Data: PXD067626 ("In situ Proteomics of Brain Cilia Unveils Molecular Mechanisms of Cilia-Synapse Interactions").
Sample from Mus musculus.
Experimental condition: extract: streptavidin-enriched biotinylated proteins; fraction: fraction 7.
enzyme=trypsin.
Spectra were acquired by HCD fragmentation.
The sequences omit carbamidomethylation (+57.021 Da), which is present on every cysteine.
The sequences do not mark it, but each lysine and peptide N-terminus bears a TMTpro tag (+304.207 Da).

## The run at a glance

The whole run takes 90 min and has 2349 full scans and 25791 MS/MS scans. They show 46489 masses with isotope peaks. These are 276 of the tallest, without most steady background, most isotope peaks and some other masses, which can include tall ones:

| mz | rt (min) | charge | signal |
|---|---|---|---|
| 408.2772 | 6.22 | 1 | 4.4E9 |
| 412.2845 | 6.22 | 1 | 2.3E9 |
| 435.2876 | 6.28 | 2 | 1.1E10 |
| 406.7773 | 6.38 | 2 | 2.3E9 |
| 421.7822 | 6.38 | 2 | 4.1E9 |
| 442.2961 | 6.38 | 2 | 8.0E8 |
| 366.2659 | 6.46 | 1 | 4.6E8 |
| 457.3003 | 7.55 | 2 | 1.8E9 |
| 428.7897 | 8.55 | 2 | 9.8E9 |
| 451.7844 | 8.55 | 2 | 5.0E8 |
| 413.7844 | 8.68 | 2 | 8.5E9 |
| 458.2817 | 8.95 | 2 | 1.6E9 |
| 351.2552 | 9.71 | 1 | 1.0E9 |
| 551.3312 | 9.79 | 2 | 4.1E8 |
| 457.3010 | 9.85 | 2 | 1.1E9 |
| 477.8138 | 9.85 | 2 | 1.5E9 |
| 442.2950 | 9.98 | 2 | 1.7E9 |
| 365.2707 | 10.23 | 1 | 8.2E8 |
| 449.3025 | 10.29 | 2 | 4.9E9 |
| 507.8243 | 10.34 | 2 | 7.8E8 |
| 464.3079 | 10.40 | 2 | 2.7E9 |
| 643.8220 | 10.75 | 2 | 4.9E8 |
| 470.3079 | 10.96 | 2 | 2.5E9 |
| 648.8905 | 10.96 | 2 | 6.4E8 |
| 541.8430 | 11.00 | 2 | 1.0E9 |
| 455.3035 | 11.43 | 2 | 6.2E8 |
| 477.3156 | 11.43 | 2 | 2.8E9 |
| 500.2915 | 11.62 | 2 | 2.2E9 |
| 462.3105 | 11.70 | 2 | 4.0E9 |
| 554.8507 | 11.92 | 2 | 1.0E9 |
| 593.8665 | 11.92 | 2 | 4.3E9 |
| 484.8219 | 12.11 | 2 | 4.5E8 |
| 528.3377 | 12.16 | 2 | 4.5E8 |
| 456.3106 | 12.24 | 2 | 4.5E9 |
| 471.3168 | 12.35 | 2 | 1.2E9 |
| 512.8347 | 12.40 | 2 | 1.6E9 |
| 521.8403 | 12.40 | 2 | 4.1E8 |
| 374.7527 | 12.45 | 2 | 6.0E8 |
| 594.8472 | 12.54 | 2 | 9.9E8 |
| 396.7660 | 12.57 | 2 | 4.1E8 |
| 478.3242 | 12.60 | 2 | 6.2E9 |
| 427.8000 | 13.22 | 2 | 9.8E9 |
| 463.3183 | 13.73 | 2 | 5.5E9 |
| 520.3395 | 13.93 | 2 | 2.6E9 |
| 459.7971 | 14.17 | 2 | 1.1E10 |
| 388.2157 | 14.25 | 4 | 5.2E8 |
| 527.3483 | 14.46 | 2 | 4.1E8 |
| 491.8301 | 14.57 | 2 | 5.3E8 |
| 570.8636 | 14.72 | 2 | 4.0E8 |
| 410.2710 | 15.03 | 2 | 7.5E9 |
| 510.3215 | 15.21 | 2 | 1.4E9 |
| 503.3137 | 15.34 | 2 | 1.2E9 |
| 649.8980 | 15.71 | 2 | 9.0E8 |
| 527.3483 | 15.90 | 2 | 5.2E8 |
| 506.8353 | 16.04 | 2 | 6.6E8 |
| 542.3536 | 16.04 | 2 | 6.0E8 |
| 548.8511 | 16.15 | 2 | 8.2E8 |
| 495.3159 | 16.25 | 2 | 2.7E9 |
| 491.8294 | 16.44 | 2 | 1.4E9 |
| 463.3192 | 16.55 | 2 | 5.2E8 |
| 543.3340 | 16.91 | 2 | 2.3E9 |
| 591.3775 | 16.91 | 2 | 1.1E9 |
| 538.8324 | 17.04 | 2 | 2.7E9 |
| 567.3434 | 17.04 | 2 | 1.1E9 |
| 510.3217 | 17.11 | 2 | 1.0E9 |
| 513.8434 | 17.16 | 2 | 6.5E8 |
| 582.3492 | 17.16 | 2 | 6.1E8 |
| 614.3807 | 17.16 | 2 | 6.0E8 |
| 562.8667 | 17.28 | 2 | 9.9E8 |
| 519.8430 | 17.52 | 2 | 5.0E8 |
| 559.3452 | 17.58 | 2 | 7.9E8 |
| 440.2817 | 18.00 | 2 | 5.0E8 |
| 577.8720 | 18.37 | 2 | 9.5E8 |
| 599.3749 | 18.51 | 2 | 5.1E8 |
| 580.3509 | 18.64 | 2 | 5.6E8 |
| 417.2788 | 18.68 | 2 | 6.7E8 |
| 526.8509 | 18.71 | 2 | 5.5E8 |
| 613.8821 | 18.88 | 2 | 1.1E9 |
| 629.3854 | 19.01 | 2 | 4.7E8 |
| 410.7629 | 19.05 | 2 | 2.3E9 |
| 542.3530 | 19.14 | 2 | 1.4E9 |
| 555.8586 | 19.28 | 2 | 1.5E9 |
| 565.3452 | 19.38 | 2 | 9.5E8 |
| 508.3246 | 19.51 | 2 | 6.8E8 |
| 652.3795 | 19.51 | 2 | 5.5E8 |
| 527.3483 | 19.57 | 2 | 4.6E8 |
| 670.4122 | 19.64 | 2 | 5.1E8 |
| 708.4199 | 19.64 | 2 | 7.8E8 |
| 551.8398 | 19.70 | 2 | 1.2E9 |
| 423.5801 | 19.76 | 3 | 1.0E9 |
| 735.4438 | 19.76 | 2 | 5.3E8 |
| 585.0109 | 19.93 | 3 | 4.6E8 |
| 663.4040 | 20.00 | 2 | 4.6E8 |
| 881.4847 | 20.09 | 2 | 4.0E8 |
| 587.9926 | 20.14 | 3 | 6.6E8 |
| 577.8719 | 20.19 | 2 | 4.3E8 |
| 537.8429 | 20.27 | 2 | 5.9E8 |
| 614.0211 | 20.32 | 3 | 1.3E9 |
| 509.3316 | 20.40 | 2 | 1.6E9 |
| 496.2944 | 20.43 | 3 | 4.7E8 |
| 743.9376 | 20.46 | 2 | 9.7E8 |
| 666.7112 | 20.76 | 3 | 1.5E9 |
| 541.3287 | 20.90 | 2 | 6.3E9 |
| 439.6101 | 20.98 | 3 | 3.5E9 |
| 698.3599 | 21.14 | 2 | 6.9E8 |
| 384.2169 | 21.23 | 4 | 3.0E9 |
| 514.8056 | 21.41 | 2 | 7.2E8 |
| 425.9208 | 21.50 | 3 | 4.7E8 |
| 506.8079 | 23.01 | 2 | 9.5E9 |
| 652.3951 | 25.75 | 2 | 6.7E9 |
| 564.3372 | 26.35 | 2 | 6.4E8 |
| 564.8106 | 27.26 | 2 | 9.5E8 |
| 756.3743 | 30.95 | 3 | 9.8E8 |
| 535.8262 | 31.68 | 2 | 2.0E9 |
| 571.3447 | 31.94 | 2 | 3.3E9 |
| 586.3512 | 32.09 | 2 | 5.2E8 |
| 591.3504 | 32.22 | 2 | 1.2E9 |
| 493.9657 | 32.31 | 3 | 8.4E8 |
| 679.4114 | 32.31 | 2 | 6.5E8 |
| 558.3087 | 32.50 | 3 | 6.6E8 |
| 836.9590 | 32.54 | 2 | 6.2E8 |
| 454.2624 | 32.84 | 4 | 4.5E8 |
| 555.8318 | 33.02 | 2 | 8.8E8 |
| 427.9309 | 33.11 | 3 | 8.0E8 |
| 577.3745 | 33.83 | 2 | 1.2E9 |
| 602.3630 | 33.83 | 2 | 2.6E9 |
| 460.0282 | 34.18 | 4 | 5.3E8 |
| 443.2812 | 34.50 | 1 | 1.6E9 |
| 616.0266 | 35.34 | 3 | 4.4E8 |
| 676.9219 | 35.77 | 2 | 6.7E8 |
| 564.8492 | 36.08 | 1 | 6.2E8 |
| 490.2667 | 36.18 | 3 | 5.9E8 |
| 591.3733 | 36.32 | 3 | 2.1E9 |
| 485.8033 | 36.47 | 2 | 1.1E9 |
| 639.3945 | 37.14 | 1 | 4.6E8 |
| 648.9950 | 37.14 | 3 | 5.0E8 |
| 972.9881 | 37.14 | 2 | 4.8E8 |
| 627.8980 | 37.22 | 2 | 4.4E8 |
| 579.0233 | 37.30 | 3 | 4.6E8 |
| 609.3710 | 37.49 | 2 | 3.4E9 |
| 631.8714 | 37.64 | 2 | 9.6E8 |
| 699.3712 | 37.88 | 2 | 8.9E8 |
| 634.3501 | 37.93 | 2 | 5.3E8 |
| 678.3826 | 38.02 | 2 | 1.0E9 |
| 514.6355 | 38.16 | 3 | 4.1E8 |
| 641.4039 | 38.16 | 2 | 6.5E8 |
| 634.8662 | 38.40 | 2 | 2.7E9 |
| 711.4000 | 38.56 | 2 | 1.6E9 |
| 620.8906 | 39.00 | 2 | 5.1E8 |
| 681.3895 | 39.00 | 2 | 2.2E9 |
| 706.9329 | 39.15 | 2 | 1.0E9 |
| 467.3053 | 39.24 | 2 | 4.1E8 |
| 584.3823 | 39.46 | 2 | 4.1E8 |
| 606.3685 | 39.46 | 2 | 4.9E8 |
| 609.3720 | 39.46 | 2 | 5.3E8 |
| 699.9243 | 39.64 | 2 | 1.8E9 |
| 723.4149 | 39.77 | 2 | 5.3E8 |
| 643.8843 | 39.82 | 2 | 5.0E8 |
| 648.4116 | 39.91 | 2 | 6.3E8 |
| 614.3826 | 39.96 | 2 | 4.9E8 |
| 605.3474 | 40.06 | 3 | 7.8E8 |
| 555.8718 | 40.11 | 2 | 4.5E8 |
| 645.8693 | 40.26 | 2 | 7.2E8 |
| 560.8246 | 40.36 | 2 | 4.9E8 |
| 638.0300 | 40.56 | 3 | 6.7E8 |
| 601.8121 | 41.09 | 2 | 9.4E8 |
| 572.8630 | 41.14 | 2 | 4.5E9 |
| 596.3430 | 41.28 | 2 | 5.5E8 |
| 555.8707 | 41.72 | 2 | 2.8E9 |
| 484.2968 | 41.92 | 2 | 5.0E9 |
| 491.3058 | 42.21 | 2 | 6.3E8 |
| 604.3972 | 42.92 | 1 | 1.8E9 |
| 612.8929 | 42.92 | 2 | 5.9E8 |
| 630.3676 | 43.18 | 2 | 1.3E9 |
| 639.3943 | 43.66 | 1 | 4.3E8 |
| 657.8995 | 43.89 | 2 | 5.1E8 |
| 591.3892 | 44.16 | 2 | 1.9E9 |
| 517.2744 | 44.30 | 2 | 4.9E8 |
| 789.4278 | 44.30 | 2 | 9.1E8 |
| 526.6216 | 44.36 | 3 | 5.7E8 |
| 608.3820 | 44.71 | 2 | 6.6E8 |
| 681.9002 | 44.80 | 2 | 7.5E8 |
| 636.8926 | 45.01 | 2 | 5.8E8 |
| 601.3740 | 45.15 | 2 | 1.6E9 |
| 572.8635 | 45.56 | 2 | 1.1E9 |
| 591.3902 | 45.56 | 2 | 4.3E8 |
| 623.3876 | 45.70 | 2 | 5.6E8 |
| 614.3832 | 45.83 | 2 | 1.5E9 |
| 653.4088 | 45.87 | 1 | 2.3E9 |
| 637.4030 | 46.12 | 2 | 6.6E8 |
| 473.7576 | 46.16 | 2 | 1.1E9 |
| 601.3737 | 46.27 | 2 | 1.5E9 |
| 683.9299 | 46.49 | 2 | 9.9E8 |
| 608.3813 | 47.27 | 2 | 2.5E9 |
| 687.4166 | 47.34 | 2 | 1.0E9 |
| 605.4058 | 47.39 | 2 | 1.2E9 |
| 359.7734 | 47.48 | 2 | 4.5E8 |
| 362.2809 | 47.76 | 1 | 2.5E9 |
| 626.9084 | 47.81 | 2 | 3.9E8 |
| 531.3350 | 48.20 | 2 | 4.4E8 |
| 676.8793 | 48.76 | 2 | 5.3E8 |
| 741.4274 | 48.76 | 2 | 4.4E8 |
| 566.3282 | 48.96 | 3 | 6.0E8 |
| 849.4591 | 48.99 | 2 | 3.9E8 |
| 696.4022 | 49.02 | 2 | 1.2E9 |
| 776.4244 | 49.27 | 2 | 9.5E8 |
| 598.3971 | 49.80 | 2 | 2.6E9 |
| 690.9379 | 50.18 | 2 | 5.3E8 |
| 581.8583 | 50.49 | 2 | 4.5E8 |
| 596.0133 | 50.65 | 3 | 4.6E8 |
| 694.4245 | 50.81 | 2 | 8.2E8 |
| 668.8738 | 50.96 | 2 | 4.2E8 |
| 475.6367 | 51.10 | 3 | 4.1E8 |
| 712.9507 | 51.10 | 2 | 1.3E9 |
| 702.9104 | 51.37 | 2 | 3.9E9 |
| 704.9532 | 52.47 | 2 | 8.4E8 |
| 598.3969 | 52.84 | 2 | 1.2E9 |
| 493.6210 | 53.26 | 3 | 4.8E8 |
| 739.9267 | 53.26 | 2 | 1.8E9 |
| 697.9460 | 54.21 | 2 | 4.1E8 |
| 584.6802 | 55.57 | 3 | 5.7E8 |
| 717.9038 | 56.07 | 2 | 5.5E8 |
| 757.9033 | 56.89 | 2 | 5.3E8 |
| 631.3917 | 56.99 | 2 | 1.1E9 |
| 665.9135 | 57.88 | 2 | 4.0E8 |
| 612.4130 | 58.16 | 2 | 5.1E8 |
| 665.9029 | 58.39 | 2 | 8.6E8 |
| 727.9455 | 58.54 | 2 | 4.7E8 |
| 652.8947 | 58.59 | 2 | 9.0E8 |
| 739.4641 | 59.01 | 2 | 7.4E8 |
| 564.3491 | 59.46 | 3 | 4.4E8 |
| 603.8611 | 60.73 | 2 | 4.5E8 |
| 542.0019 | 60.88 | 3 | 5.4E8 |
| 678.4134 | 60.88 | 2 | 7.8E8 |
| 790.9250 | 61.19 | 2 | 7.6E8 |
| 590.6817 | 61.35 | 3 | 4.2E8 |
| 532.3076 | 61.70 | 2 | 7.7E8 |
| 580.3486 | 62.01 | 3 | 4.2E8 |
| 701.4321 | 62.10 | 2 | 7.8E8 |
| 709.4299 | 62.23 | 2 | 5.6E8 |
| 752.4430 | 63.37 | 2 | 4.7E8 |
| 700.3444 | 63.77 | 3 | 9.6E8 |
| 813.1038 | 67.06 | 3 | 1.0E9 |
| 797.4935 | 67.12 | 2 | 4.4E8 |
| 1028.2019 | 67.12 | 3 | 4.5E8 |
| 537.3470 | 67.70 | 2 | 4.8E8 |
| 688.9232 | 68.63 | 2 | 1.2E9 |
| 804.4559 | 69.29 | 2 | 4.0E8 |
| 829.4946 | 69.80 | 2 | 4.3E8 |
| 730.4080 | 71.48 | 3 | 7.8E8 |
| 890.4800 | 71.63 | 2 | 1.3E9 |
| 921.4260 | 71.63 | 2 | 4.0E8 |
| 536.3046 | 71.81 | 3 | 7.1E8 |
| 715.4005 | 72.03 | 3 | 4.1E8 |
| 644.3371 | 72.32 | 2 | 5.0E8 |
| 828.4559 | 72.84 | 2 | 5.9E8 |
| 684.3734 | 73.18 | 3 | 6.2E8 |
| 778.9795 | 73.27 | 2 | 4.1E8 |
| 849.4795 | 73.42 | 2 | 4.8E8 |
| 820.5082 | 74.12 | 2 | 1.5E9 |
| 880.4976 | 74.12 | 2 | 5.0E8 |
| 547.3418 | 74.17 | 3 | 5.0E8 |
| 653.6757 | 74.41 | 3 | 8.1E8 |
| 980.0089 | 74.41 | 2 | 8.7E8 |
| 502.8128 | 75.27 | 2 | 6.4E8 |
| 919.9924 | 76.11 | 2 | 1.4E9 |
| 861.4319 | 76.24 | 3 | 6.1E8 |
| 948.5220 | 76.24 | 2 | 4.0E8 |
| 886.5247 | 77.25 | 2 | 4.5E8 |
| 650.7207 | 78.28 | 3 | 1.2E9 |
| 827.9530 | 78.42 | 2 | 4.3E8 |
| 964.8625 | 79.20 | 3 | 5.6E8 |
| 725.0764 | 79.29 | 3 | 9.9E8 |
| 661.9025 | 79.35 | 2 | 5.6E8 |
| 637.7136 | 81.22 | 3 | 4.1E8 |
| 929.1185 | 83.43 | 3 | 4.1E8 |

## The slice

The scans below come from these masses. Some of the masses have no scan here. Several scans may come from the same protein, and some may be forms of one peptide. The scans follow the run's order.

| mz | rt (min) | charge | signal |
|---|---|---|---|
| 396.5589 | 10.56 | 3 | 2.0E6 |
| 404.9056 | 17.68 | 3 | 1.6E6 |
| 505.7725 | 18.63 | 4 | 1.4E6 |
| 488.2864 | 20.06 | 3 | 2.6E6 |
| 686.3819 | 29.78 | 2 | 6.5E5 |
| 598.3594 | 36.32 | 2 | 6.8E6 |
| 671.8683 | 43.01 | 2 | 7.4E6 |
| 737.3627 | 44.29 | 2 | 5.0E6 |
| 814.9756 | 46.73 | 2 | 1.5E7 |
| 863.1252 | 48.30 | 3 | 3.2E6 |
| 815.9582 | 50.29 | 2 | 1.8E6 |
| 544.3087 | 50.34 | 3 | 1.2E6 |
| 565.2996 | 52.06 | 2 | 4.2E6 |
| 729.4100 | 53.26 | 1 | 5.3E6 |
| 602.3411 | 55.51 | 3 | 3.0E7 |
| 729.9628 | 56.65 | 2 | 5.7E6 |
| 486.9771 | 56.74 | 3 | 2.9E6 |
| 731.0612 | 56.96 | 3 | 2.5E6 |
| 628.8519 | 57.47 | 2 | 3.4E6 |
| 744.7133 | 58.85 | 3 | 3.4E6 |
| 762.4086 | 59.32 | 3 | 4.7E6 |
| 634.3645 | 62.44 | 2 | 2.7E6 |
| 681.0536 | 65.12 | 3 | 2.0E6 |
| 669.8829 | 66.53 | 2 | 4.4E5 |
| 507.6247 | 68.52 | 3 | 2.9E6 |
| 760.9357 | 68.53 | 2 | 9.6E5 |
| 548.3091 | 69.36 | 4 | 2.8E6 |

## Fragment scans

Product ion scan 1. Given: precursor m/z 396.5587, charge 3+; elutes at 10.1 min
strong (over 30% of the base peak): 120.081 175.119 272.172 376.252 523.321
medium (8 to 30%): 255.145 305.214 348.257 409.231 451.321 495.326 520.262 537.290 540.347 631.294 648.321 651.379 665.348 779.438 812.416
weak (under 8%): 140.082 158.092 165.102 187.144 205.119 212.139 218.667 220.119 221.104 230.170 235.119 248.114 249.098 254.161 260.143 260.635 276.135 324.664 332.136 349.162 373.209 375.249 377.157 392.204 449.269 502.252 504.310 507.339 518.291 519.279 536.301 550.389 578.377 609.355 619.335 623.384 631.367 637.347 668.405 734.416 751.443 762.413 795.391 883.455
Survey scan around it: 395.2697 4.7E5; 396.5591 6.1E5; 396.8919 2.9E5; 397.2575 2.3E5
Call: AFQQHPR [confident]
Annotated peaks: [(120.081, "F immonium"), (376.252, "b1"), (272.172, "y2"), (175.119, "y1"), (523.321, "b2"), (409.231, "y3"), (537.290, "y4"), (651.379, "b3"), (648.321, "y5-NH3"), (348.257, "a1"), (812.416, "y6"), (255.145, "y2-NH3"), (665.348, "y5"), (305.214, "cleaved tag"), (520.262, "y4-NH3"), (779.438, "b4"), (495.326, "a2"), (205.119, "y3++"), (158.092, "y1-NH3"), (623.384, "a3"), (519.279, "y4-H2O"), (795.391, "y6-NH3"), (235.119, "HP internal"), (276.135, "FQ internal"), (762.413, "b4-NH3"), (254.161, "y2-H2O"), (751.443, "a4"), (392.204, "y3-NH3"), (324.664, "y5-NH3++"), (260.635, "y4-NH3++")]

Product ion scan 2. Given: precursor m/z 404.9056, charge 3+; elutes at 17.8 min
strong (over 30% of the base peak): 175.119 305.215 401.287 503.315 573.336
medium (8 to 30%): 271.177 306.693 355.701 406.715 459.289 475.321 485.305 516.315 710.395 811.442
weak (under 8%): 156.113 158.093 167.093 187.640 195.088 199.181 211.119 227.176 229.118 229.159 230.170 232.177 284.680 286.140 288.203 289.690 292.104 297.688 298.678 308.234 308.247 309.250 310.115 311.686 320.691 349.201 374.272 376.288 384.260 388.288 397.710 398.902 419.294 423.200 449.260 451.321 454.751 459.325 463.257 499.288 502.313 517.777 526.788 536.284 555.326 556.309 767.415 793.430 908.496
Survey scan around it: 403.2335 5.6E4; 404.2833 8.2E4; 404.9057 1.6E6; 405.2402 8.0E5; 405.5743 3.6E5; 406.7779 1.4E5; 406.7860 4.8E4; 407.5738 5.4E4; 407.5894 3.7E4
Call: PTHGDIIR [confident]
Annotated peaks: [(573.336, "y5"), (503.315, "b2"), (305.215, "cleaved tag"), (401.287, "y3"), (175.119, "y1"), (710.395, "y6"), (355.701, "y6++"), (485.305, "b2-H2O"), (406.715, "b5++"), (475.321, "a2"), (811.442, "y7"), (516.315, "y4"), (271.177, "y2-NH3"), (286.140, "GDI internal"), (320.691, "b3++"), (158.093, "y1-NH3"), (288.203, "y2"), (195.088, "HG internal"), (310.115, "HGD internal"), (398.902, "precursor-H2O+++"), (311.686, "b3-H2O++"), (349.201, "b4++"), (423.200, "HGDI internal"), (556.309, "y5-NH3"), (793.430, "y7-H2O"), (199.181, "II-CO internal"), (463.257, "b6++"), (374.272, "a1"), (167.093, "HG-CO internal"), (384.260, "y3-NH3"), (227.176, "II internal"), (499.288, "y4-NH3"), (555.326, "y5-H2O"), (229.118, "DI internal"), (397.710, "b5-H2O++")]

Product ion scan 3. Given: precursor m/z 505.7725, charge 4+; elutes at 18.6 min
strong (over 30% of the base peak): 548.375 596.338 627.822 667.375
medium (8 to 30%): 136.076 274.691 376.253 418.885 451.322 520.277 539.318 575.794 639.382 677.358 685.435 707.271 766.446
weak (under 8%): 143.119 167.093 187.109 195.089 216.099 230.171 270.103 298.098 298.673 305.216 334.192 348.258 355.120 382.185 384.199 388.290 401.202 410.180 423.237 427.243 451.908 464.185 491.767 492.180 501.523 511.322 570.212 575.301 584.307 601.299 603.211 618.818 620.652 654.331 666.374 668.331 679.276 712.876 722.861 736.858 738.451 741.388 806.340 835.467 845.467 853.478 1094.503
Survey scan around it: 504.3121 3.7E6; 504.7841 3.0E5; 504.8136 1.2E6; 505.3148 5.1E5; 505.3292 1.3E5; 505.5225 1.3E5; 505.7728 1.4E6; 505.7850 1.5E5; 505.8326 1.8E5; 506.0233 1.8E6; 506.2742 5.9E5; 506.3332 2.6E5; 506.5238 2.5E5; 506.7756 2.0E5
Call: AYGAVSQGHCHPK [confident]
Annotated peaks: [(667.375, "b4"), (627.822, "y8++"), (596.338, "b3"), (548.375, "y2"), (520.277, "y6++"), (274.691, "y2++"), (376.253, "b1"), (136.076, "Y immonium"), (677.358, "y9++"), (575.794, "y7-NH3++"), (451.322, "y1"), (766.446, "b5"), (639.382, "a4"), (539.318, "b2"), (418.885, "y8+++"), (685.435, "y3"), (491.767, "y5++"), (584.307, "y7++"), (298.098, "HC internal"), (618.818, "y8-H2O++"), (741.388, "y11++"), (423.237, "y4++"), (305.216, "cleaved tag"), (845.467, "y4"), (736.858, "b11++"), (451.908, "y9+++"), (355.120, "GHC internal"), (410.180, "SQGH internal"), (216.099, "SQ internal"), (348.258, "a1"), (195.089, "GH internal"), (853.478, "b6"), (668.331, "b10++"), (712.876, "y10++"), (492.180, "GHCH internal"), (187.109, "VS internal"), (167.093, "GH-CO internal"), (835.467, "b6-H2O"), (270.103, "HC-CO internal"), (511.322, "a2"), (738.451, "a5"), (501.523, "precursor-NH3++++")]

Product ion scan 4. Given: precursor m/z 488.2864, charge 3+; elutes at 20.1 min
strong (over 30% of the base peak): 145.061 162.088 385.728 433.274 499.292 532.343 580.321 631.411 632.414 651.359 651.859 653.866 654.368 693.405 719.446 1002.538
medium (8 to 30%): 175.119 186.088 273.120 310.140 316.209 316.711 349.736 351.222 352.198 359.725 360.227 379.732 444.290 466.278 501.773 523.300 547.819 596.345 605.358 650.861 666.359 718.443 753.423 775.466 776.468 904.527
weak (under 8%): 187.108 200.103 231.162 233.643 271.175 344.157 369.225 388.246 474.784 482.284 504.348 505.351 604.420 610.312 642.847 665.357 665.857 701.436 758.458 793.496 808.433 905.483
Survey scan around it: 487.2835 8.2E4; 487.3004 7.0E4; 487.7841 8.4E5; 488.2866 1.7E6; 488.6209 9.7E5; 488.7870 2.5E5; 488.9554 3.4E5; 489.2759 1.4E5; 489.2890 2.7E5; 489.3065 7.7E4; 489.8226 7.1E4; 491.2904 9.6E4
Call: RPPDLGGPPPR [confident]
Annotated peaks: [(499.292, "b7++"), (693.405, "y7"), (385.728, "b4++"), (1002.538, "y10"), (580.321, "y6"), (547.819, "b8++"), (501.773, "y10++"), (175.119, "y1"), (753.423, "b4-NH3"), (466.278, "y4"), (310.140, "PPD internal"), (523.300, "y5"), (352.198, "y3-NH3"), (596.345, "b9++"), (271.175, "b2-NH3++"), (369.225, "y3"), (233.643, "y4++"), (905.483, "y9"), (482.284, "precursor-H2O+++"), (808.433, "y8"), (231.162, "b1++")]

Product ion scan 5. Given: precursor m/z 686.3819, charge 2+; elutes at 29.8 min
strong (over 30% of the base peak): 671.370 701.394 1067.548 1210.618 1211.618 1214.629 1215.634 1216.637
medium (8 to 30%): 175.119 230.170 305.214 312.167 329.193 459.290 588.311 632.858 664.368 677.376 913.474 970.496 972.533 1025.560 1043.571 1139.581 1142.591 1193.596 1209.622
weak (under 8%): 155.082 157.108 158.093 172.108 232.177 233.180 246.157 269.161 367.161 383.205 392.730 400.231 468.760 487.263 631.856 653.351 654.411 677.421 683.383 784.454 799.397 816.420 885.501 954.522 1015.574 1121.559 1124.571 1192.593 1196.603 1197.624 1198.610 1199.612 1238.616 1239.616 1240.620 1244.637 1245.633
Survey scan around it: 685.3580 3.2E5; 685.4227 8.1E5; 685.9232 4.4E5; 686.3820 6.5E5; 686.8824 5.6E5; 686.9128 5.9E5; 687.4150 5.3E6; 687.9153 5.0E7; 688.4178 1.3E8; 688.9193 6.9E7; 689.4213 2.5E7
Call: PGPDLTSAPGR [confident]
Annotated peaks: [(701.394, "y7"), (671.370, "b4"), (312.167, "y3-NH3"), (1043.571, "b8"), (677.376, "precursor-H2O++"), (329.193, "y3"), (913.474, "y9"), (305.214, "cleaved tag"), (970.496, "y10"), (175.119, "y1"), (459.290, "b2"), (1025.560, "b8-H2O"), (972.533, "b7"), (588.311, "y6"), (400.231, "y4"), (784.454, "b5"), (885.501, "b6"), (487.263, "y5"), (954.522, "b7-H2O"), (1015.574, "a8"), (158.093, "y1-NH3"), (799.397, "y8-NH3"), (816.420, "y8"), (383.205, "y4-NH3"), (683.383, "y7-H2O"), (157.108, "y1-H2O")]

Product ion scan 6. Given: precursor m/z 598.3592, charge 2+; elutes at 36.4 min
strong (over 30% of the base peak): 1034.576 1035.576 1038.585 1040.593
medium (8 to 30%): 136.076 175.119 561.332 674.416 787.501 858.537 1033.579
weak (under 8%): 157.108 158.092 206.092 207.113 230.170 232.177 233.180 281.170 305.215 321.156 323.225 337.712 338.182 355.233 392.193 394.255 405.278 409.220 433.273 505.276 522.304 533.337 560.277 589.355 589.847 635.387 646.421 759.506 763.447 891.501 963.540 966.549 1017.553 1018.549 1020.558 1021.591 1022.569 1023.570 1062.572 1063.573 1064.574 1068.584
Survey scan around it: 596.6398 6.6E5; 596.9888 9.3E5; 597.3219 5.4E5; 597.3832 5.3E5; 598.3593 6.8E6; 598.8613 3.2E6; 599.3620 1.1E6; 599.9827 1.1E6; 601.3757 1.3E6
Call: QQLLAYR [confident]
Annotated peaks: [(175.119, "y1"), (858.537, "b5"), (674.416, "b3"), (787.501, "b4"), (561.332, "b2"), (136.076, "Y immonium"), (321.156, "y2-NH3"), (433.273, "b1"), (763.447, "y6"), (158.092, "y1-NH3"), (392.193, "y3-NH3"), (589.847, "precursor-NH3++"), (522.304, "y4"), (409.220, "y3"), (338.182, "y2"), (646.421, "a3"), (635.387, "y5"), (589.355, "precursor-H2O++"), (305.215, "cleaved tag"), (505.276, "y4-NH3"), (405.278, "a1"), (759.506, "a4"), (157.108, "y1-H2O"), (355.233, "QLL internal"), (533.337, "a2")]

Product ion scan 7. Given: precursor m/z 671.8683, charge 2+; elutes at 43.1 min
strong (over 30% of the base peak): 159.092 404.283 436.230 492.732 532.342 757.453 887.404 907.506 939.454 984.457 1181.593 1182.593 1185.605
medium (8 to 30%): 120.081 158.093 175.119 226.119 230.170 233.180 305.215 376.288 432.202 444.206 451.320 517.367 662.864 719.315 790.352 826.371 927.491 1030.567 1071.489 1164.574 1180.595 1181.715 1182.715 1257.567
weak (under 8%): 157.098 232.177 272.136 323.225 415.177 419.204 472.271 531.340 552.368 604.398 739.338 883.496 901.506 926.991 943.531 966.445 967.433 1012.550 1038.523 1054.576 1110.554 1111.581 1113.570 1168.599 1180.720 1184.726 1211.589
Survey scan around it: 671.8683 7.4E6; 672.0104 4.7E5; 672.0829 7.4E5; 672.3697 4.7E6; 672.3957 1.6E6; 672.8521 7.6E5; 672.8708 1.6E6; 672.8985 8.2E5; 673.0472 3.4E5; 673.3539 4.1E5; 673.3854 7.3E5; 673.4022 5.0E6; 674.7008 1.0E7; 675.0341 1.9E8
Call: VLSTSDFGGR [confident]
Annotated peaks: [(436.230, "y4"), (907.506, "b6"), (404.283, "b1"), (939.454, "y9"), (376.288, "a1"), (826.371, "y8"), (305.215, "cleaved tag"), (175.119, "y1"), (517.367, "b2"), (662.864, "precursor-H2O++"), (158.093, "y1-NH3"), (120.081, "F immonium"), (419.204, "y4-NH3"), (272.136, "y3-NH3"), (1054.576, "b7"), (604.398, "b3"), (739.338, "y7")]

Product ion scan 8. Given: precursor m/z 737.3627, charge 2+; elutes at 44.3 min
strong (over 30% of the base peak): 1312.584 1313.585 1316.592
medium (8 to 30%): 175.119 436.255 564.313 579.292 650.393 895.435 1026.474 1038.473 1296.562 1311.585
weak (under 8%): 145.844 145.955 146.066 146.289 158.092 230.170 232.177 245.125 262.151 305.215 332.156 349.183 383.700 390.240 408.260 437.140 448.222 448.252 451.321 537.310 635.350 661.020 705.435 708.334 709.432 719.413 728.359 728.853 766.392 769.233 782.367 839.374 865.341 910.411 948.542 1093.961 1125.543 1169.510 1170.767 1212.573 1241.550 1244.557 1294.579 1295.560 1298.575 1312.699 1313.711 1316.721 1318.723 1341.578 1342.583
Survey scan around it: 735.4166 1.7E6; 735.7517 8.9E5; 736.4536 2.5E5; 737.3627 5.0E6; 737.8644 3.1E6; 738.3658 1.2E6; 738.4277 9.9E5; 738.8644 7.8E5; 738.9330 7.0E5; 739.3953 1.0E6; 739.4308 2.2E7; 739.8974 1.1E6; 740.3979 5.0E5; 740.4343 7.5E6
Call: MQAMEMVSSR [confident]
Annotated peaks: [(895.435, "b5"), (579.292, "y5"), (436.255, "b1"), (1038.473, "y9"), (175.119, "y1"), (1026.474, "b6"), (564.313, "b2"), (635.350, "b3"), (910.411, "y8"), (332.156, "y3-NH3"), (1125.543, "b7"), (766.392, "b4"), (305.215, "cleaved tag"), (839.374, "y7"), (349.183, "y3"), (708.334, "y6"), (245.125, "y2-NH3"), (158.092, "y1-NH3"), (408.260, "a1"), (728.853, "precursor-NH3++"), (1212.573, "b8"), (728.359, "precursor-H2O++"), (262.151, "y2"), (448.252, "y4")]

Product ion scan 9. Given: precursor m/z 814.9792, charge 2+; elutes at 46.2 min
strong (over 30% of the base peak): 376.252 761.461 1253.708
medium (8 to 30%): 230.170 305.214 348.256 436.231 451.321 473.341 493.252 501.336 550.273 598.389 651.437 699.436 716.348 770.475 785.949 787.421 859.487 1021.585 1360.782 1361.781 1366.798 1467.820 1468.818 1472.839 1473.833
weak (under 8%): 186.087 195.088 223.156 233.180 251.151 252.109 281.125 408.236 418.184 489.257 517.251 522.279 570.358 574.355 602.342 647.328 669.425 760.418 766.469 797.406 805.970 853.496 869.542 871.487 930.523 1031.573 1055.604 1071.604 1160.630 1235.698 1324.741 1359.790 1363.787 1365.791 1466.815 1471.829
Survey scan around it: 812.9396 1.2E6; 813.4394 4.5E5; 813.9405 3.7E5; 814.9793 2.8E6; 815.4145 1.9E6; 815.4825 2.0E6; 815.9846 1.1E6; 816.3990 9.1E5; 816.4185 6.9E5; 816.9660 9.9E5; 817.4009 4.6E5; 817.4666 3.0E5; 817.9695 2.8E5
Call: APTGEVATFK [confident]
Annotated peaks: [(376.252, "b1"), (1253.708, "y9"), (451.321, "y1"), (770.475, "y4"), (699.436, "y3"), (598.389, "y2"), (305.214, "cleaved tag"), (348.256, "a1"), (859.487, "b6"), (760.418, "b5"), (930.523, "b7"), (869.542, "y5"), (1055.604, "y7"), (1031.573, "b8"), (805.970, "precursor-H2O++"), (574.355, "b3"), (1235.698, "y9-H2O"), (1160.630, "b9-H2O")]

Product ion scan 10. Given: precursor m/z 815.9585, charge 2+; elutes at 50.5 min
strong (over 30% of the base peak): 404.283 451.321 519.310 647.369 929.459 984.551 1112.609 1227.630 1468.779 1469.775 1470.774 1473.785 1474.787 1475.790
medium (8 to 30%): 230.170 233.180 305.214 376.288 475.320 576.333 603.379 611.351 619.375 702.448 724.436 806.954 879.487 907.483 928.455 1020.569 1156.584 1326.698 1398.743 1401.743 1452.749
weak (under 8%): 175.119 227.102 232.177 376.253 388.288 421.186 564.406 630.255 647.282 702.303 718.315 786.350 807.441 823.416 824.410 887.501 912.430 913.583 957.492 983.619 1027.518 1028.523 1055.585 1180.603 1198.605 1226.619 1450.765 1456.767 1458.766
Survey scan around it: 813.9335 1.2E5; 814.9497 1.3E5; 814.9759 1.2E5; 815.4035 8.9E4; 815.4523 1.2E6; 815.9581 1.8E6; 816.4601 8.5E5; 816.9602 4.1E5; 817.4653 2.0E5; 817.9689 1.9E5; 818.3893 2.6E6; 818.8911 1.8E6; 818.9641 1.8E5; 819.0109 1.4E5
Call: VDGAPYLCK [confident]
Annotated peaks: [(984.551, "y5"), (647.369, "b4"), (1227.630, "y8"), (404.283, "b1"), (1112.609, "y7"), (519.310, "b2"), (451.321, "y1"), (611.351, "y2"), (619.375, "a4"), (907.483, "b6"), (724.436, "y3"), (305.214, "cleaved tag"), (376.288, "a1"), (1020.569, "b7"), (576.333, "b3"), (806.954, "precursor-H2O++"), (879.487, "a6"), (887.501, "y4"), (1180.603, "b8"), (1055.585, "y6"), (807.441, "precursor-NH3++")]

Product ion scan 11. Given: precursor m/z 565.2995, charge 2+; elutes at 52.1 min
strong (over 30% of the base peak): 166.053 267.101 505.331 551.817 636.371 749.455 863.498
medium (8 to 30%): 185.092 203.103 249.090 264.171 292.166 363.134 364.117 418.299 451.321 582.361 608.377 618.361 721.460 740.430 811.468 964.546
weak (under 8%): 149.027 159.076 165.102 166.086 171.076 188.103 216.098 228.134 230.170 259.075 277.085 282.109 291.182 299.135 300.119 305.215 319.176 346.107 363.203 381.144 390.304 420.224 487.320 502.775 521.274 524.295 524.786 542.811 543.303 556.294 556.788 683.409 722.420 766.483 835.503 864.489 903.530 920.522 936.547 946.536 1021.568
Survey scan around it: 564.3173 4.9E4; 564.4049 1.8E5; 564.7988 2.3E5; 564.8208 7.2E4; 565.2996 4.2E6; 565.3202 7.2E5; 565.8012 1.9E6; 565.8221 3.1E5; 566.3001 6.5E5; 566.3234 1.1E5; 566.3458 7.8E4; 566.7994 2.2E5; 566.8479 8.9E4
Call: LSMINTM[Oxidation] [confident]
Annotated peaks: [(636.371, "b3"), (749.455, "b4"), (863.498, "b5"), (166.053, "y1"), (267.101, "y2"), (505.331, "b2"), (363.134, "y3-H2O"), (418.299, "b1"), (364.117, "y3-NH3"), (618.361, "b3-H2O"), (249.090, "y2-H2O"), (721.460, "a4"), (608.377, "a3"), (964.546, "b6"), (203.103, "y2-CH4SO"), (835.503, "a5"), (216.098, "NT internal"), (556.294, "precursor-H2O++"), (487.320, "b2-H2O"), (381.144, "y3"), (305.215, "cleaved tag"), (390.304, "a1"), (946.536, "b6-H2O"), (228.134, "IN internal"), (556.788, "precursor-NH3++"), (936.547, "a6"), (188.103, "NT-CO internal")]

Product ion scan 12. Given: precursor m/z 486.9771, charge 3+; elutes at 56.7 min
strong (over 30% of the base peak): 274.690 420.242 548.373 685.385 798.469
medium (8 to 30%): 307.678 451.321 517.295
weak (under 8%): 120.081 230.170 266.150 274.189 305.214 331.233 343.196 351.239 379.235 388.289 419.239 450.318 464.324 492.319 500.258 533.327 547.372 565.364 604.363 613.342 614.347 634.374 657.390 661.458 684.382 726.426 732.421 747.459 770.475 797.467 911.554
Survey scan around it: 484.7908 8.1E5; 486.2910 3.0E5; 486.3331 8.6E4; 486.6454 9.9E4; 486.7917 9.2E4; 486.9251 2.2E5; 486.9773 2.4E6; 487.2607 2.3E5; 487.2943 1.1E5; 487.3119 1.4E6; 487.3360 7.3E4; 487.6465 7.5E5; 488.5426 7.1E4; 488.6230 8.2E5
Call: DPPALLPK [confident]
Annotated peaks: [(548.373, "y2"), (685.385, "b4"), (798.469, "b5"), (420.242, "b1"), (274.690, "y2++"), (451.321, "y1"), (517.295, "b2"), (911.554, "b6"), (770.475, "a5"), (379.235, "PPAL internal"), (657.390, "a4"), (305.214, "cleaved tag"), (661.458, "y3"), (492.319, "PPALL internal"), (266.150, "PPA internal"), (331.233, "y3++"), (614.347, "b3")]
Likely also present: DIAQLLTHSR (3+, m/z 486.62): y4 500.258, b2 533.327, b3 604.363, y5 613.342, y6 726.426, b4 732.421

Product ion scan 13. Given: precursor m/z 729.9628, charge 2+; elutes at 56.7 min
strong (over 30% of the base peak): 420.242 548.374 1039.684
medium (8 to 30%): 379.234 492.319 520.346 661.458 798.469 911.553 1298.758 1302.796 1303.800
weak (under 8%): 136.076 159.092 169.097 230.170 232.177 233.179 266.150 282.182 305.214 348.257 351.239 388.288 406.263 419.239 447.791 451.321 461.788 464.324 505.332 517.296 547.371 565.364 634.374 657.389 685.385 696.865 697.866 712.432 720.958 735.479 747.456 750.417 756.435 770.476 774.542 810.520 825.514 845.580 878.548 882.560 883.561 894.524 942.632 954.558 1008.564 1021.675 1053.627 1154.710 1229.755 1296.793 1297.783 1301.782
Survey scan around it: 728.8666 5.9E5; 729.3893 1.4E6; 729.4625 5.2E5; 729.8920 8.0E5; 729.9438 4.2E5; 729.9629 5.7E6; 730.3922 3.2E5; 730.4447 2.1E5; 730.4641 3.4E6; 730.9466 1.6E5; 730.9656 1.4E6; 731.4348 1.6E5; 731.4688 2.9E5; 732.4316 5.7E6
Same neutral mass as scan 12, in a different charge state and at about the same time. Recurring here: that scan's b1, b2, b4, b5, b6, y1, y2 and y3.
Call: DPPALLPK [confident]
Annotated peaks: [(420.242, "b1"), (1039.684, "y7"), (548.374, "y2"), (520.346, "y7++"), (911.553, "b6"), (798.469, "b5"), (661.458, "y3"), (492.319, "PPALL internal"), (379.234, "PPAL internal"), (451.321, "y1"), (942.632, "y6"), (685.385, "b4"), (305.214, "cleaved tag"), (883.561, "a6"), (774.542, "y4"), (266.150, "PPA internal"), (845.580, "y5"), (517.296, "b2"), (282.182, "PAL internal"), (770.476, "a5"), (720.958, "precursor-H2O++"), (657.389, "a4"), (169.097, "PA internal")]

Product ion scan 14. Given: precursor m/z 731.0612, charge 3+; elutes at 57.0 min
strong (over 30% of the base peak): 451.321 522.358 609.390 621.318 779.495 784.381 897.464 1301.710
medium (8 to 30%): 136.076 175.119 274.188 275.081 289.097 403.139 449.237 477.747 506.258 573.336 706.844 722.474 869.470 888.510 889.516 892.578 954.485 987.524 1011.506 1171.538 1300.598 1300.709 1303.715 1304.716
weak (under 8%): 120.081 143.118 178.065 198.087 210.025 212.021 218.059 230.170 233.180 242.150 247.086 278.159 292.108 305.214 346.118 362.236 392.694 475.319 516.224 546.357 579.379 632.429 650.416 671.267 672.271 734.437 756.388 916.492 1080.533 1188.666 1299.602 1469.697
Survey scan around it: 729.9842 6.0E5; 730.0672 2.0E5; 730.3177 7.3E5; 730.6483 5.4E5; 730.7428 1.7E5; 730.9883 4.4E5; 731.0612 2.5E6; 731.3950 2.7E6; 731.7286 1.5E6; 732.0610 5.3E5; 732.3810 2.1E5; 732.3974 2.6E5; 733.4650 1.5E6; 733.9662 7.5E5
Call: SNDYIGGCQLGISAK [confident]
Annotated peaks: [(609.390, "y3"), (897.464, "b5"), (784.381, "b4"), (779.495, "y5"), (451.321, "y1"), (621.318, "b3"), (522.358, "y2"), (1011.506, "b7"), (954.485, "b6"), (136.076, "Y immonium"), (722.474, "y4"), (289.097, "CQ internal"), (275.081, "GGC internal"), (1171.538, "b8"), (892.578, "y6"), (869.470, "a5"), (403.139, "GGCQ internal"), (1300.598, "b9 13C"), (305.214, "cleaved tag"), (1469.697, "b11"), (1299.602, "b9"), (218.059, "GC internal"), (242.150, "QL internal"), (346.118, "GCQ internal"), (756.388, "a4")]

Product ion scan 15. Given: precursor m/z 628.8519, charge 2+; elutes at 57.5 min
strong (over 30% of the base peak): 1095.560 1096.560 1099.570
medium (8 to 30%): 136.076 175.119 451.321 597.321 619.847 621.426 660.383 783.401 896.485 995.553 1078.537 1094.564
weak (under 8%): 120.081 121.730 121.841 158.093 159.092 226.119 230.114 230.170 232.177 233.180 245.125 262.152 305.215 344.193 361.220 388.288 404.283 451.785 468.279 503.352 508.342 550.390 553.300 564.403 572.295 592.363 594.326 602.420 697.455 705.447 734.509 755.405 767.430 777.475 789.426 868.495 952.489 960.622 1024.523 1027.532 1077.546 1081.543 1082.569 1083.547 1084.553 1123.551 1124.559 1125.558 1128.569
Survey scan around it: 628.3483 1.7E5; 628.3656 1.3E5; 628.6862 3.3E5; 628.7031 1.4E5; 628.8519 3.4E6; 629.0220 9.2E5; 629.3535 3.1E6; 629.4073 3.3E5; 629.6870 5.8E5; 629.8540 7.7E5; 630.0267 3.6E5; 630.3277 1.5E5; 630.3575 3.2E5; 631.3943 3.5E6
Call: YEWLVSR [confident]
Annotated peaks: [(896.485, "b4"), (783.401, "b3"), (175.119, "y1"), (660.383, "y5"), (597.321, "b2"), (995.553, "b5"), (619.847, "precursor-H2O++"), (136.076, "Y immonium"), (245.125, "y2-NH3"), (789.426, "y6"), (158.093, "y1-NH3"), (468.279, "b1"), (159.092, "W immonium"), (755.405, "a3"), (305.215, "cleaved tag"), (262.152, "y2"), (344.193, "y3-NH3"), (361.220, "y3"), (868.495, "a4")]

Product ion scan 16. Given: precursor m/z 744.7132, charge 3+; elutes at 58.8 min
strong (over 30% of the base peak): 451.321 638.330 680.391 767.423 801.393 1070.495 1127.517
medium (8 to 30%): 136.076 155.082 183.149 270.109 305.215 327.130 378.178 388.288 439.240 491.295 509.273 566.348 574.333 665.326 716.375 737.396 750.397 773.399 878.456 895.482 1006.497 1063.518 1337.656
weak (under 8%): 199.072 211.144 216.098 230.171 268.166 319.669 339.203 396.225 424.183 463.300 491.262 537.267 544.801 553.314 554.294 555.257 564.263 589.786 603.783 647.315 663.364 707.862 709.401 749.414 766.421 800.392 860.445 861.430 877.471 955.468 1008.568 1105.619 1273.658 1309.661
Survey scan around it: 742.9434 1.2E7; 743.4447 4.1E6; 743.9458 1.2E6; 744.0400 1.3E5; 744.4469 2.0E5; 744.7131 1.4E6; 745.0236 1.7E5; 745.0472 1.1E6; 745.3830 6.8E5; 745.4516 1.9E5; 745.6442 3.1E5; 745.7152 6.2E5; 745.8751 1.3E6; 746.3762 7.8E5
Call: WM[Oxidation]YPGDGPLQSNDK [confident]
Annotated peaks: [(801.393, "b3"), (767.423, "y4"), (1127.517, "b7"), (638.330, "b2"), (451.321, "y1"), (680.391, "y3"), (1070.495, "b6"), (566.348, "y2"), (327.130, "PGDG internal"), (878.456, "y5-NH3"), (737.396, "b3-CH4SO"), (773.399, "a3"), (491.295, "b1"), (895.482, "y5"), (183.149, "PL-CO internal"), (1006.497, "b6-CH4SO"), (136.076, "Y immonium"), (270.109, "PGD internal"), (574.333, "b2-CH4SO"), (716.375, "y11++"), (155.082, "PG internal"), (1337.656, "b9"), (1063.518, "b7-CH4SO"), (305.215, "cleaved tag"), (750.397, "y4-NH3"), (439.240, "y5-H2O++"), (955.468, "b5"), (339.203, "PLQ internal"), (424.183, "PGDGP internal"), (877.471, "y5-H2O"), (211.144, "PL internal"), (1008.568, "y6"), (749.414, "y4-H2O"), (553.314, "y7++"), (268.166, "GPL internal"), (663.364, "y3-NH3"), (463.300, "a1"), (707.862, "y11-NH3++"), (537.267, "PGDGPL internal"), (1309.661, "a9"), (544.801, "y7-NH3++"), (1105.619, "y7"), (396.225, "GPLQ internal"), (1273.658, "b9-CH4SO"), (216.098, "QS internal")]

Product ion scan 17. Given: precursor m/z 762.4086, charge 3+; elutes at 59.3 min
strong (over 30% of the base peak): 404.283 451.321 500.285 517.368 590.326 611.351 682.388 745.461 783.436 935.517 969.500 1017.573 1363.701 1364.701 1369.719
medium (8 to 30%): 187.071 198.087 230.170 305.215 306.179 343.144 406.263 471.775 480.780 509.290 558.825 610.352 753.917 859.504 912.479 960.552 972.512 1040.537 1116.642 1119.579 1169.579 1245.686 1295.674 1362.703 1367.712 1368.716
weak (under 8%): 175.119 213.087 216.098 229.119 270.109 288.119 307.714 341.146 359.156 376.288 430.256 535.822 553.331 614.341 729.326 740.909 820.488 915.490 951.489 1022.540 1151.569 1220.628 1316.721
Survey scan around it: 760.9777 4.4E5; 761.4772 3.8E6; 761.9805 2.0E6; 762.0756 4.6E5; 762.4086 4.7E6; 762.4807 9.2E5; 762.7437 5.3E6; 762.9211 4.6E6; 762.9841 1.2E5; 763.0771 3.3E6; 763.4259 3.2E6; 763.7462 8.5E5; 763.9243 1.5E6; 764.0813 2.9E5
Call: VLPMNTGVEAGETACK [confident]
Annotated peaks: [(517.368, "b2"), (611.351, "y2"), (682.388, "y3"), (745.461, "b4"), (783.436, "y4"), (451.321, "y1"), (969.500, "y6"), (1017.573, "b7"), (404.283, "b1"), (859.504, "b5"), (1116.642, "b8"), (1040.537, "y7"), (960.552, "b6"), (1245.686, "b9"), (912.479, "y5"), (343.144, "PMN internal"), (1169.579, "y8"), (305.215, "cleaved tag"), (187.071, "GE internal"), (198.087, "NT-H2O internal"), (306.179, "y2++"), (951.489, "y6-H2O"), (270.109, "GET-H2O internal"), (216.098, "NT internal"), (1316.721, "b10"), (288.119, "GET internal"), (376.288, "a1"), (229.119, "VE internal"), (1151.569, "y8-H2O"), (359.156, "AGET internal")]

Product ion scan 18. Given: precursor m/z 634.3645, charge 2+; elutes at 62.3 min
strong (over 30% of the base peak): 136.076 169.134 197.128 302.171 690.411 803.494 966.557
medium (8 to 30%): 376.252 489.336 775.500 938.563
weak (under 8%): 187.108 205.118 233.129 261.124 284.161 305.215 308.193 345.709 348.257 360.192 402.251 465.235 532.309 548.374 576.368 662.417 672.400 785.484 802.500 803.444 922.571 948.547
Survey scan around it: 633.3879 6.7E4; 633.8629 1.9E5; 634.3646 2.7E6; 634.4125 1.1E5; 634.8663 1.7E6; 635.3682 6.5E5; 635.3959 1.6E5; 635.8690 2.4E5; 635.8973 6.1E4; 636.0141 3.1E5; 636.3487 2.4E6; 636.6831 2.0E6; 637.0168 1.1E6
Call: ALSGGLYPVS [confident]
Annotated peaks: [(803.494, "b6"), (966.557, "b7"), (169.134, "PV-CO internal"), (690.411, "b5"), (197.128, "PV internal"), (302.171, "y3"), (136.076, "Y immonium"), (775.500, "a6"), (938.563, "a7"), (376.252, "b1"), (489.336, "b2"), (576.368, "b3"), (284.161, "y3-H2O"), (205.118, "y2"), (465.235, "y4"), (261.124, "YP internal"), (785.484, "b6-H2O"), (948.547, "b7-H2O"), (233.129, "YP-CO internal"), (348.257, "a1"), (360.192, "YPV internal"), (305.215, "cleaved tag"), (187.108, "y2-H2O"), (548.374, "a3"), (672.400, "b5-H2O"), (662.417, "a5")]

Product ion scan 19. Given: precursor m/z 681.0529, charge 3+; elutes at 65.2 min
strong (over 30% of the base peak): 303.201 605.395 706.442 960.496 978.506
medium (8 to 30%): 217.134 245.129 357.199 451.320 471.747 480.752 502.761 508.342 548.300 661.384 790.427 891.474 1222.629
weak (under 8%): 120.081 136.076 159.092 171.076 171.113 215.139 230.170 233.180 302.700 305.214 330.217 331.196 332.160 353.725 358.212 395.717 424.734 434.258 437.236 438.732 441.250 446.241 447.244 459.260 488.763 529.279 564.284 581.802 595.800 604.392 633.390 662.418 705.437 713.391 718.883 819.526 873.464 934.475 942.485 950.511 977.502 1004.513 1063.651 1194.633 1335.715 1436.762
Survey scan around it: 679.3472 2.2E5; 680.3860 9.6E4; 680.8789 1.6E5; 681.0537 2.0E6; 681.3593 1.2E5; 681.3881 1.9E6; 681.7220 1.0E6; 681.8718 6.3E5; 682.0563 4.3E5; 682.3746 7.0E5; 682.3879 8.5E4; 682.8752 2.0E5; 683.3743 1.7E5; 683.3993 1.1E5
Call: ENLETSPFITPGK [confident]
Annotated peaks: [(605.395, "y3"), (978.506, "b6"), (303.201, "y3++"), (706.442, "y4"), (960.496, "b6-H2O"), (508.342, "y2"), (790.427, "b4"), (217.134, "PF-CO internal"), (245.129, "PF internal"), (1222.629, "b8"), (661.384, "b3"), (891.474, "b5"), (548.300, "b2"), (451.320, "y1"), (459.260, "PFIT internal"), (353.725, "y4++"), (873.464, "b5-H2O"), (358.212, "PFI internal"), (215.139, "IT internal"), (1194.633, "a8"), (819.526, "y5"), (1335.715, "b9"), (434.258, "b1"), (950.511, "a6"), (120.081, "F immonium"), (1063.651, "y7"), (1436.762, "b10"), (305.214, "cleaved tag"), (332.160, "SPF internal"), (633.390, "a3")]

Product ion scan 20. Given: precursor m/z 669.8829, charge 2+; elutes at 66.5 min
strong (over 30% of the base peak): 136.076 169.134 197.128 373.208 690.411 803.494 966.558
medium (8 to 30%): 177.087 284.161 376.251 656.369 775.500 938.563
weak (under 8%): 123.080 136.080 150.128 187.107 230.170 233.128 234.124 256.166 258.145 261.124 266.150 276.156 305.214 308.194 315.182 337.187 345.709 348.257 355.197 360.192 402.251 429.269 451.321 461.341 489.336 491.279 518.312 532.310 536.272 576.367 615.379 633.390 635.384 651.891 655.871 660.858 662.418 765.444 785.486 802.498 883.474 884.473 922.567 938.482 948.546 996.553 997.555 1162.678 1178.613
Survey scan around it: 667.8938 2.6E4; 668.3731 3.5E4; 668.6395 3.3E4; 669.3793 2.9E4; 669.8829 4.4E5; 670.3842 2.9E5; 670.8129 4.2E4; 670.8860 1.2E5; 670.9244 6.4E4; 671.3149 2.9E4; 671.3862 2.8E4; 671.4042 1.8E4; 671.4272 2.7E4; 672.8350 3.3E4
Against scan 18, this peptide measures about 71.04 Da heavier. The peaks in common include that scan's b1, b2, b3, b5, b6 and b7. Moved by the same mass: scan 18's y2 to 276.156 (y3 here), y3 to 373.208 (y4 here), y4 to 536.272 (y5 here).
Call: ALSGGLYPVSA [confident]
Annotated peaks: [(803.494, "b6"), (966.558, "b7"), (169.134, "PV-CO internal"), (690.411, "b5"), (136.076, "Y immonium"), (197.128, "PV internal"), (373.208, "y4"), (938.563, "a7"), (775.500, "a6"), (284.161, "PVS internal"), (376.251, "b1"), (177.087, "y2"), (489.336, "b2"), (576.367, "b3"), (355.197, "y4-H2O"), (187.107, "VS internal"), (536.272, "y5"), (261.124, "YP internal"), (633.390, "b4"), (948.546, "b7-H2O"), (305.214, "cleaved tag"), (276.156, "y3"), (266.150, "PVS-H2O internal"), (1162.678, "b9"), (233.128, "YP-CO internal"), (348.257, "a1"), (662.418, "a5"), (785.486, "b6-H2O"), (258.145, "y3-H2O"), (360.192, "YPV internal"), (615.379, "b4-H2O"), (461.341, "a2")]

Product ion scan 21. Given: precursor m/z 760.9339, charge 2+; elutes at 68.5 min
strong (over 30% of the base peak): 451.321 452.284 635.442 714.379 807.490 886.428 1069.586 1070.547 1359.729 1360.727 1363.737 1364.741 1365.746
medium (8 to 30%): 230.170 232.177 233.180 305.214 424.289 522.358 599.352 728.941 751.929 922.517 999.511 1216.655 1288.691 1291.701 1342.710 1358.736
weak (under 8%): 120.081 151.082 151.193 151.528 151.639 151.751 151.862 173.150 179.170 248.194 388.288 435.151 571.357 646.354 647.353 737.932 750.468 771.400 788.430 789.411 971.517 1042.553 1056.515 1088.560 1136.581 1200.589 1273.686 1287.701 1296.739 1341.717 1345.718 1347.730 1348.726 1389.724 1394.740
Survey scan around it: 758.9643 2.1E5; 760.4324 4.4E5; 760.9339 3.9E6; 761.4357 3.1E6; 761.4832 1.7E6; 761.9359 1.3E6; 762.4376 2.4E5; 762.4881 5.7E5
Call: FFDGDLAK [confident]
Annotated peaks: [(886.428, "b5"), (714.379, "b3"), (807.490, "y5"), (635.442, "y3"), (451.321, "y1"), (452.284, "b1"), (1070.547, "b7"), (1069.586, "y7"), (999.511, "b6"), (522.358, "y2"), (922.517, "y6"), (305.214, "cleaved tag"), (424.289, "a1"), (599.352, "b2"), (751.929, "precursor-H2O++"), (750.468, "y4"), (771.400, "b4"), (120.081, "F immonium"), (571.357, "a2"), (971.517, "a6"), (1042.553, "a7"), (435.151, "FDGD internal")]

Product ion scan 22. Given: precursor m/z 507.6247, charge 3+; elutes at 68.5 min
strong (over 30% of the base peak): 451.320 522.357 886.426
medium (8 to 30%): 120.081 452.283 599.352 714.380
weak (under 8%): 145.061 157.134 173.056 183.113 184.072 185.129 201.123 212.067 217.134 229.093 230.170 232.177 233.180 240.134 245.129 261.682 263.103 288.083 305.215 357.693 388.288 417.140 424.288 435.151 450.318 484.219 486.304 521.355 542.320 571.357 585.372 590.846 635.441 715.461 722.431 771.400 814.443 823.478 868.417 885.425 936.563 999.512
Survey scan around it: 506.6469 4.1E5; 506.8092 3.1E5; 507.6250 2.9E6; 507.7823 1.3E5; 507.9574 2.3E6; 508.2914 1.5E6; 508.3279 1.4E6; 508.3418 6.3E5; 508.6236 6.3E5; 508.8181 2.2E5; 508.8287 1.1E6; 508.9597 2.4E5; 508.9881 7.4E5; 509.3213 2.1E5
Same neutral mass as scan 21, in a different charge state and at about the same time. The peaks in common include that scan's b2, b3, b4, b5, b6, y1, y2 and y3.
Call: FFDGDLAK [confident]
Annotated peaks: [(886.426, "b5"), (522.357, "y2"), (451.320, "y1"), (452.283, "b1"), (599.352, "b2"), (714.380, "b3"), (120.081, "F immonium"), (771.400, "b4"), (635.441, "y3"), (263.103, "FD internal"), (288.083, "DGD internal"), (868.417, "b5-H2O"), (999.512, "b6"), (305.215, "cleaved tag"), (173.056, "DG internal"), (157.134, "LA-CO internal"), (424.288, "a1"), (261.682, "y2++"), (185.129, "LA internal"), (435.151, "FDGD internal"), (571.357, "a2"), (145.061, "DG-CO internal")]

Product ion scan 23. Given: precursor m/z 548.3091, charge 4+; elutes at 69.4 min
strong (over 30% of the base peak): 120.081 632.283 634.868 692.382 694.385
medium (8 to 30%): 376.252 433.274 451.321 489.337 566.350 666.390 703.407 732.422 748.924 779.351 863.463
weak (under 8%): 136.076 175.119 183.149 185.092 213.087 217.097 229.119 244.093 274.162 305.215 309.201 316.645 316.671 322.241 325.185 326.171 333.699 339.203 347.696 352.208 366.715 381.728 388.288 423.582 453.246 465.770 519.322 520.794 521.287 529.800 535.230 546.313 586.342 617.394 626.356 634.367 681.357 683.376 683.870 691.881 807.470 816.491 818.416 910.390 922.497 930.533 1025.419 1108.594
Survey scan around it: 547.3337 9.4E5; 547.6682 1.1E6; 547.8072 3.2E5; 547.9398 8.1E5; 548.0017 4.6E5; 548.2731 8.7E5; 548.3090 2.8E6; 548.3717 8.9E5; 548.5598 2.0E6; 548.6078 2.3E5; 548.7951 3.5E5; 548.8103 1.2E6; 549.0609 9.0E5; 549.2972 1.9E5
Call: QNFIDPLQNLHDK [confident]
Annotated peaks: [(120.081, "F immonium"), (634.868, "y8++"), (694.385, "b3"), (692.382, "y9++"), (703.407, "y3"), (433.274, "b1"), (451.321, "y1"), (566.350, "y2"), (748.924, "y10++"), (666.390, "a3"), (930.533, "y5"), (586.342, "y7++"), (529.800, "y6++"), (305.215, "cleaved tag"), (521.287, "y6-NH3++"), (423.582, "y8+++"), (816.491, "y4"), (626.356, "y8-NH3++"), (683.870, "y9-NH3++"), (922.497, "b5"), (520.794, "y6-H2O++"), (453.246, "PLQN internal"), (807.470, "b4"), (339.203, "PLQ internal"), (519.322, "a2"), (352.208, "y3++"), (465.770, "y5++"), (683.376, "y9-H2O++"), (229.119, "ID internal"), (326.171, "IDP internal"), (185.092, "DP-CO internal"), (213.087, "DP internal")]

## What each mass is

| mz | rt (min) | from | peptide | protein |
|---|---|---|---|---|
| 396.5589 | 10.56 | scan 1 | AFQQHPR | Gnpda1 (or a close relative) |
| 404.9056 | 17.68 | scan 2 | PTHGDIIR | Oat |
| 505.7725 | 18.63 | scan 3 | AYGAVSQGHCHPK | Oat |
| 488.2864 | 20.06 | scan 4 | RPPDLGGPPPR | Dip2a |
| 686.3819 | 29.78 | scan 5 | PGPDLTSAPGR | Rph3a |
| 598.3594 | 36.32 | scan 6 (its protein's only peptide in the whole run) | QQLLAYR | Vipas39 (rests on one peptide) |
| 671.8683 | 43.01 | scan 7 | VLSTSDFGGR | Arhgap35 |
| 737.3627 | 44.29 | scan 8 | MQAMEMVSSR | Mical3 |
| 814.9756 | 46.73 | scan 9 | APTGEVATFK | Dip2a |
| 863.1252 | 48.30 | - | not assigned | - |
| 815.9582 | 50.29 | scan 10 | VDGAPYLCK | Dip2a |
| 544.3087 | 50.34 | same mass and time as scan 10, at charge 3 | VDGAPYLCK | Dip2a |
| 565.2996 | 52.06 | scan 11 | LSMINTM[Oxidation] | Sh3gl2 |
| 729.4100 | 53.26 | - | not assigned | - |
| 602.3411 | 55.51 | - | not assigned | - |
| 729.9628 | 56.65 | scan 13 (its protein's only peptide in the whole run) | DPPALLPK | Megf10 (rests on one peptide) |
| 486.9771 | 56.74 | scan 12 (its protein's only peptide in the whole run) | DPPALLPK | Megf10 (rests on one peptide) |
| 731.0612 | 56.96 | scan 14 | SNDYIGGCQLGISAK | Rph3a |
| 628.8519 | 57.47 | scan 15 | YEWLVSR | Arhgap35 |
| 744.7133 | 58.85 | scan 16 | WM[Oxidation]YPGDGPLQSNDK | Rph3a |
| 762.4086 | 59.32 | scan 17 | VLPMNTGVEAGETACK | Oat |
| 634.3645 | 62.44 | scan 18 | ALSGGLYPVS | Oat |
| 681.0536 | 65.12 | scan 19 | ENLETSPFITPGK | Arhgap35 |
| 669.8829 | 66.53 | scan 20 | ALSGGLYPVSA | Oat |
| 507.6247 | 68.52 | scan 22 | FFDGDLAK | Gnpda1 |
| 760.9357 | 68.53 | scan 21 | FFDGDLAK | Gnpda1 |
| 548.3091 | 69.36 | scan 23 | QNFIDPLQNLHDK | Sh3gl2 |

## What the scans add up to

- Scans 1, 21 and 22: 2 peptides of Glucosamine-6-phosphate deaminase 1 (Gnpda1, O88958). These scans cover residues 173-180 and 228-234 of its 289 residues. 1 of the peptides could also come from a close relative.
- Scans 2, 3, 17, 18 and 20: 5 peptides of Ornithine aminotransferase, mitochondrial (Oat, P29758). These scans cover residues 84-96, 136-151, 293-303 and 406-413 of its 439 residues.
- Scans 4, 9 and 10: 3 peptides of Disco-interacting protein 2 homolog A (Dip2a, Q8BWT5). These scans cover residues 419-428, 631-641 and 685-693 of its 1523 residues.
- Scans 5, 14 and 16: 3 peptides of Rabphilin-3A (Rph3a, P47708). These scans cover residues 9-22, 213-223 and 634-648 of its 681 residues.
- Scans 7, 15 and 19: 3 peptides of Rho GTPase-activating protein 35 (Arhgap35, Q91YM2). These scans cover residues 57-66, 277-283 and 438-450 of its 1499 residues.
- Scans 11 and 23: 2 peptides of Endophilin-A1 (Sh3gl2, Q62420). These scans cover residues 68-74 and 137-149 of its 352 residues.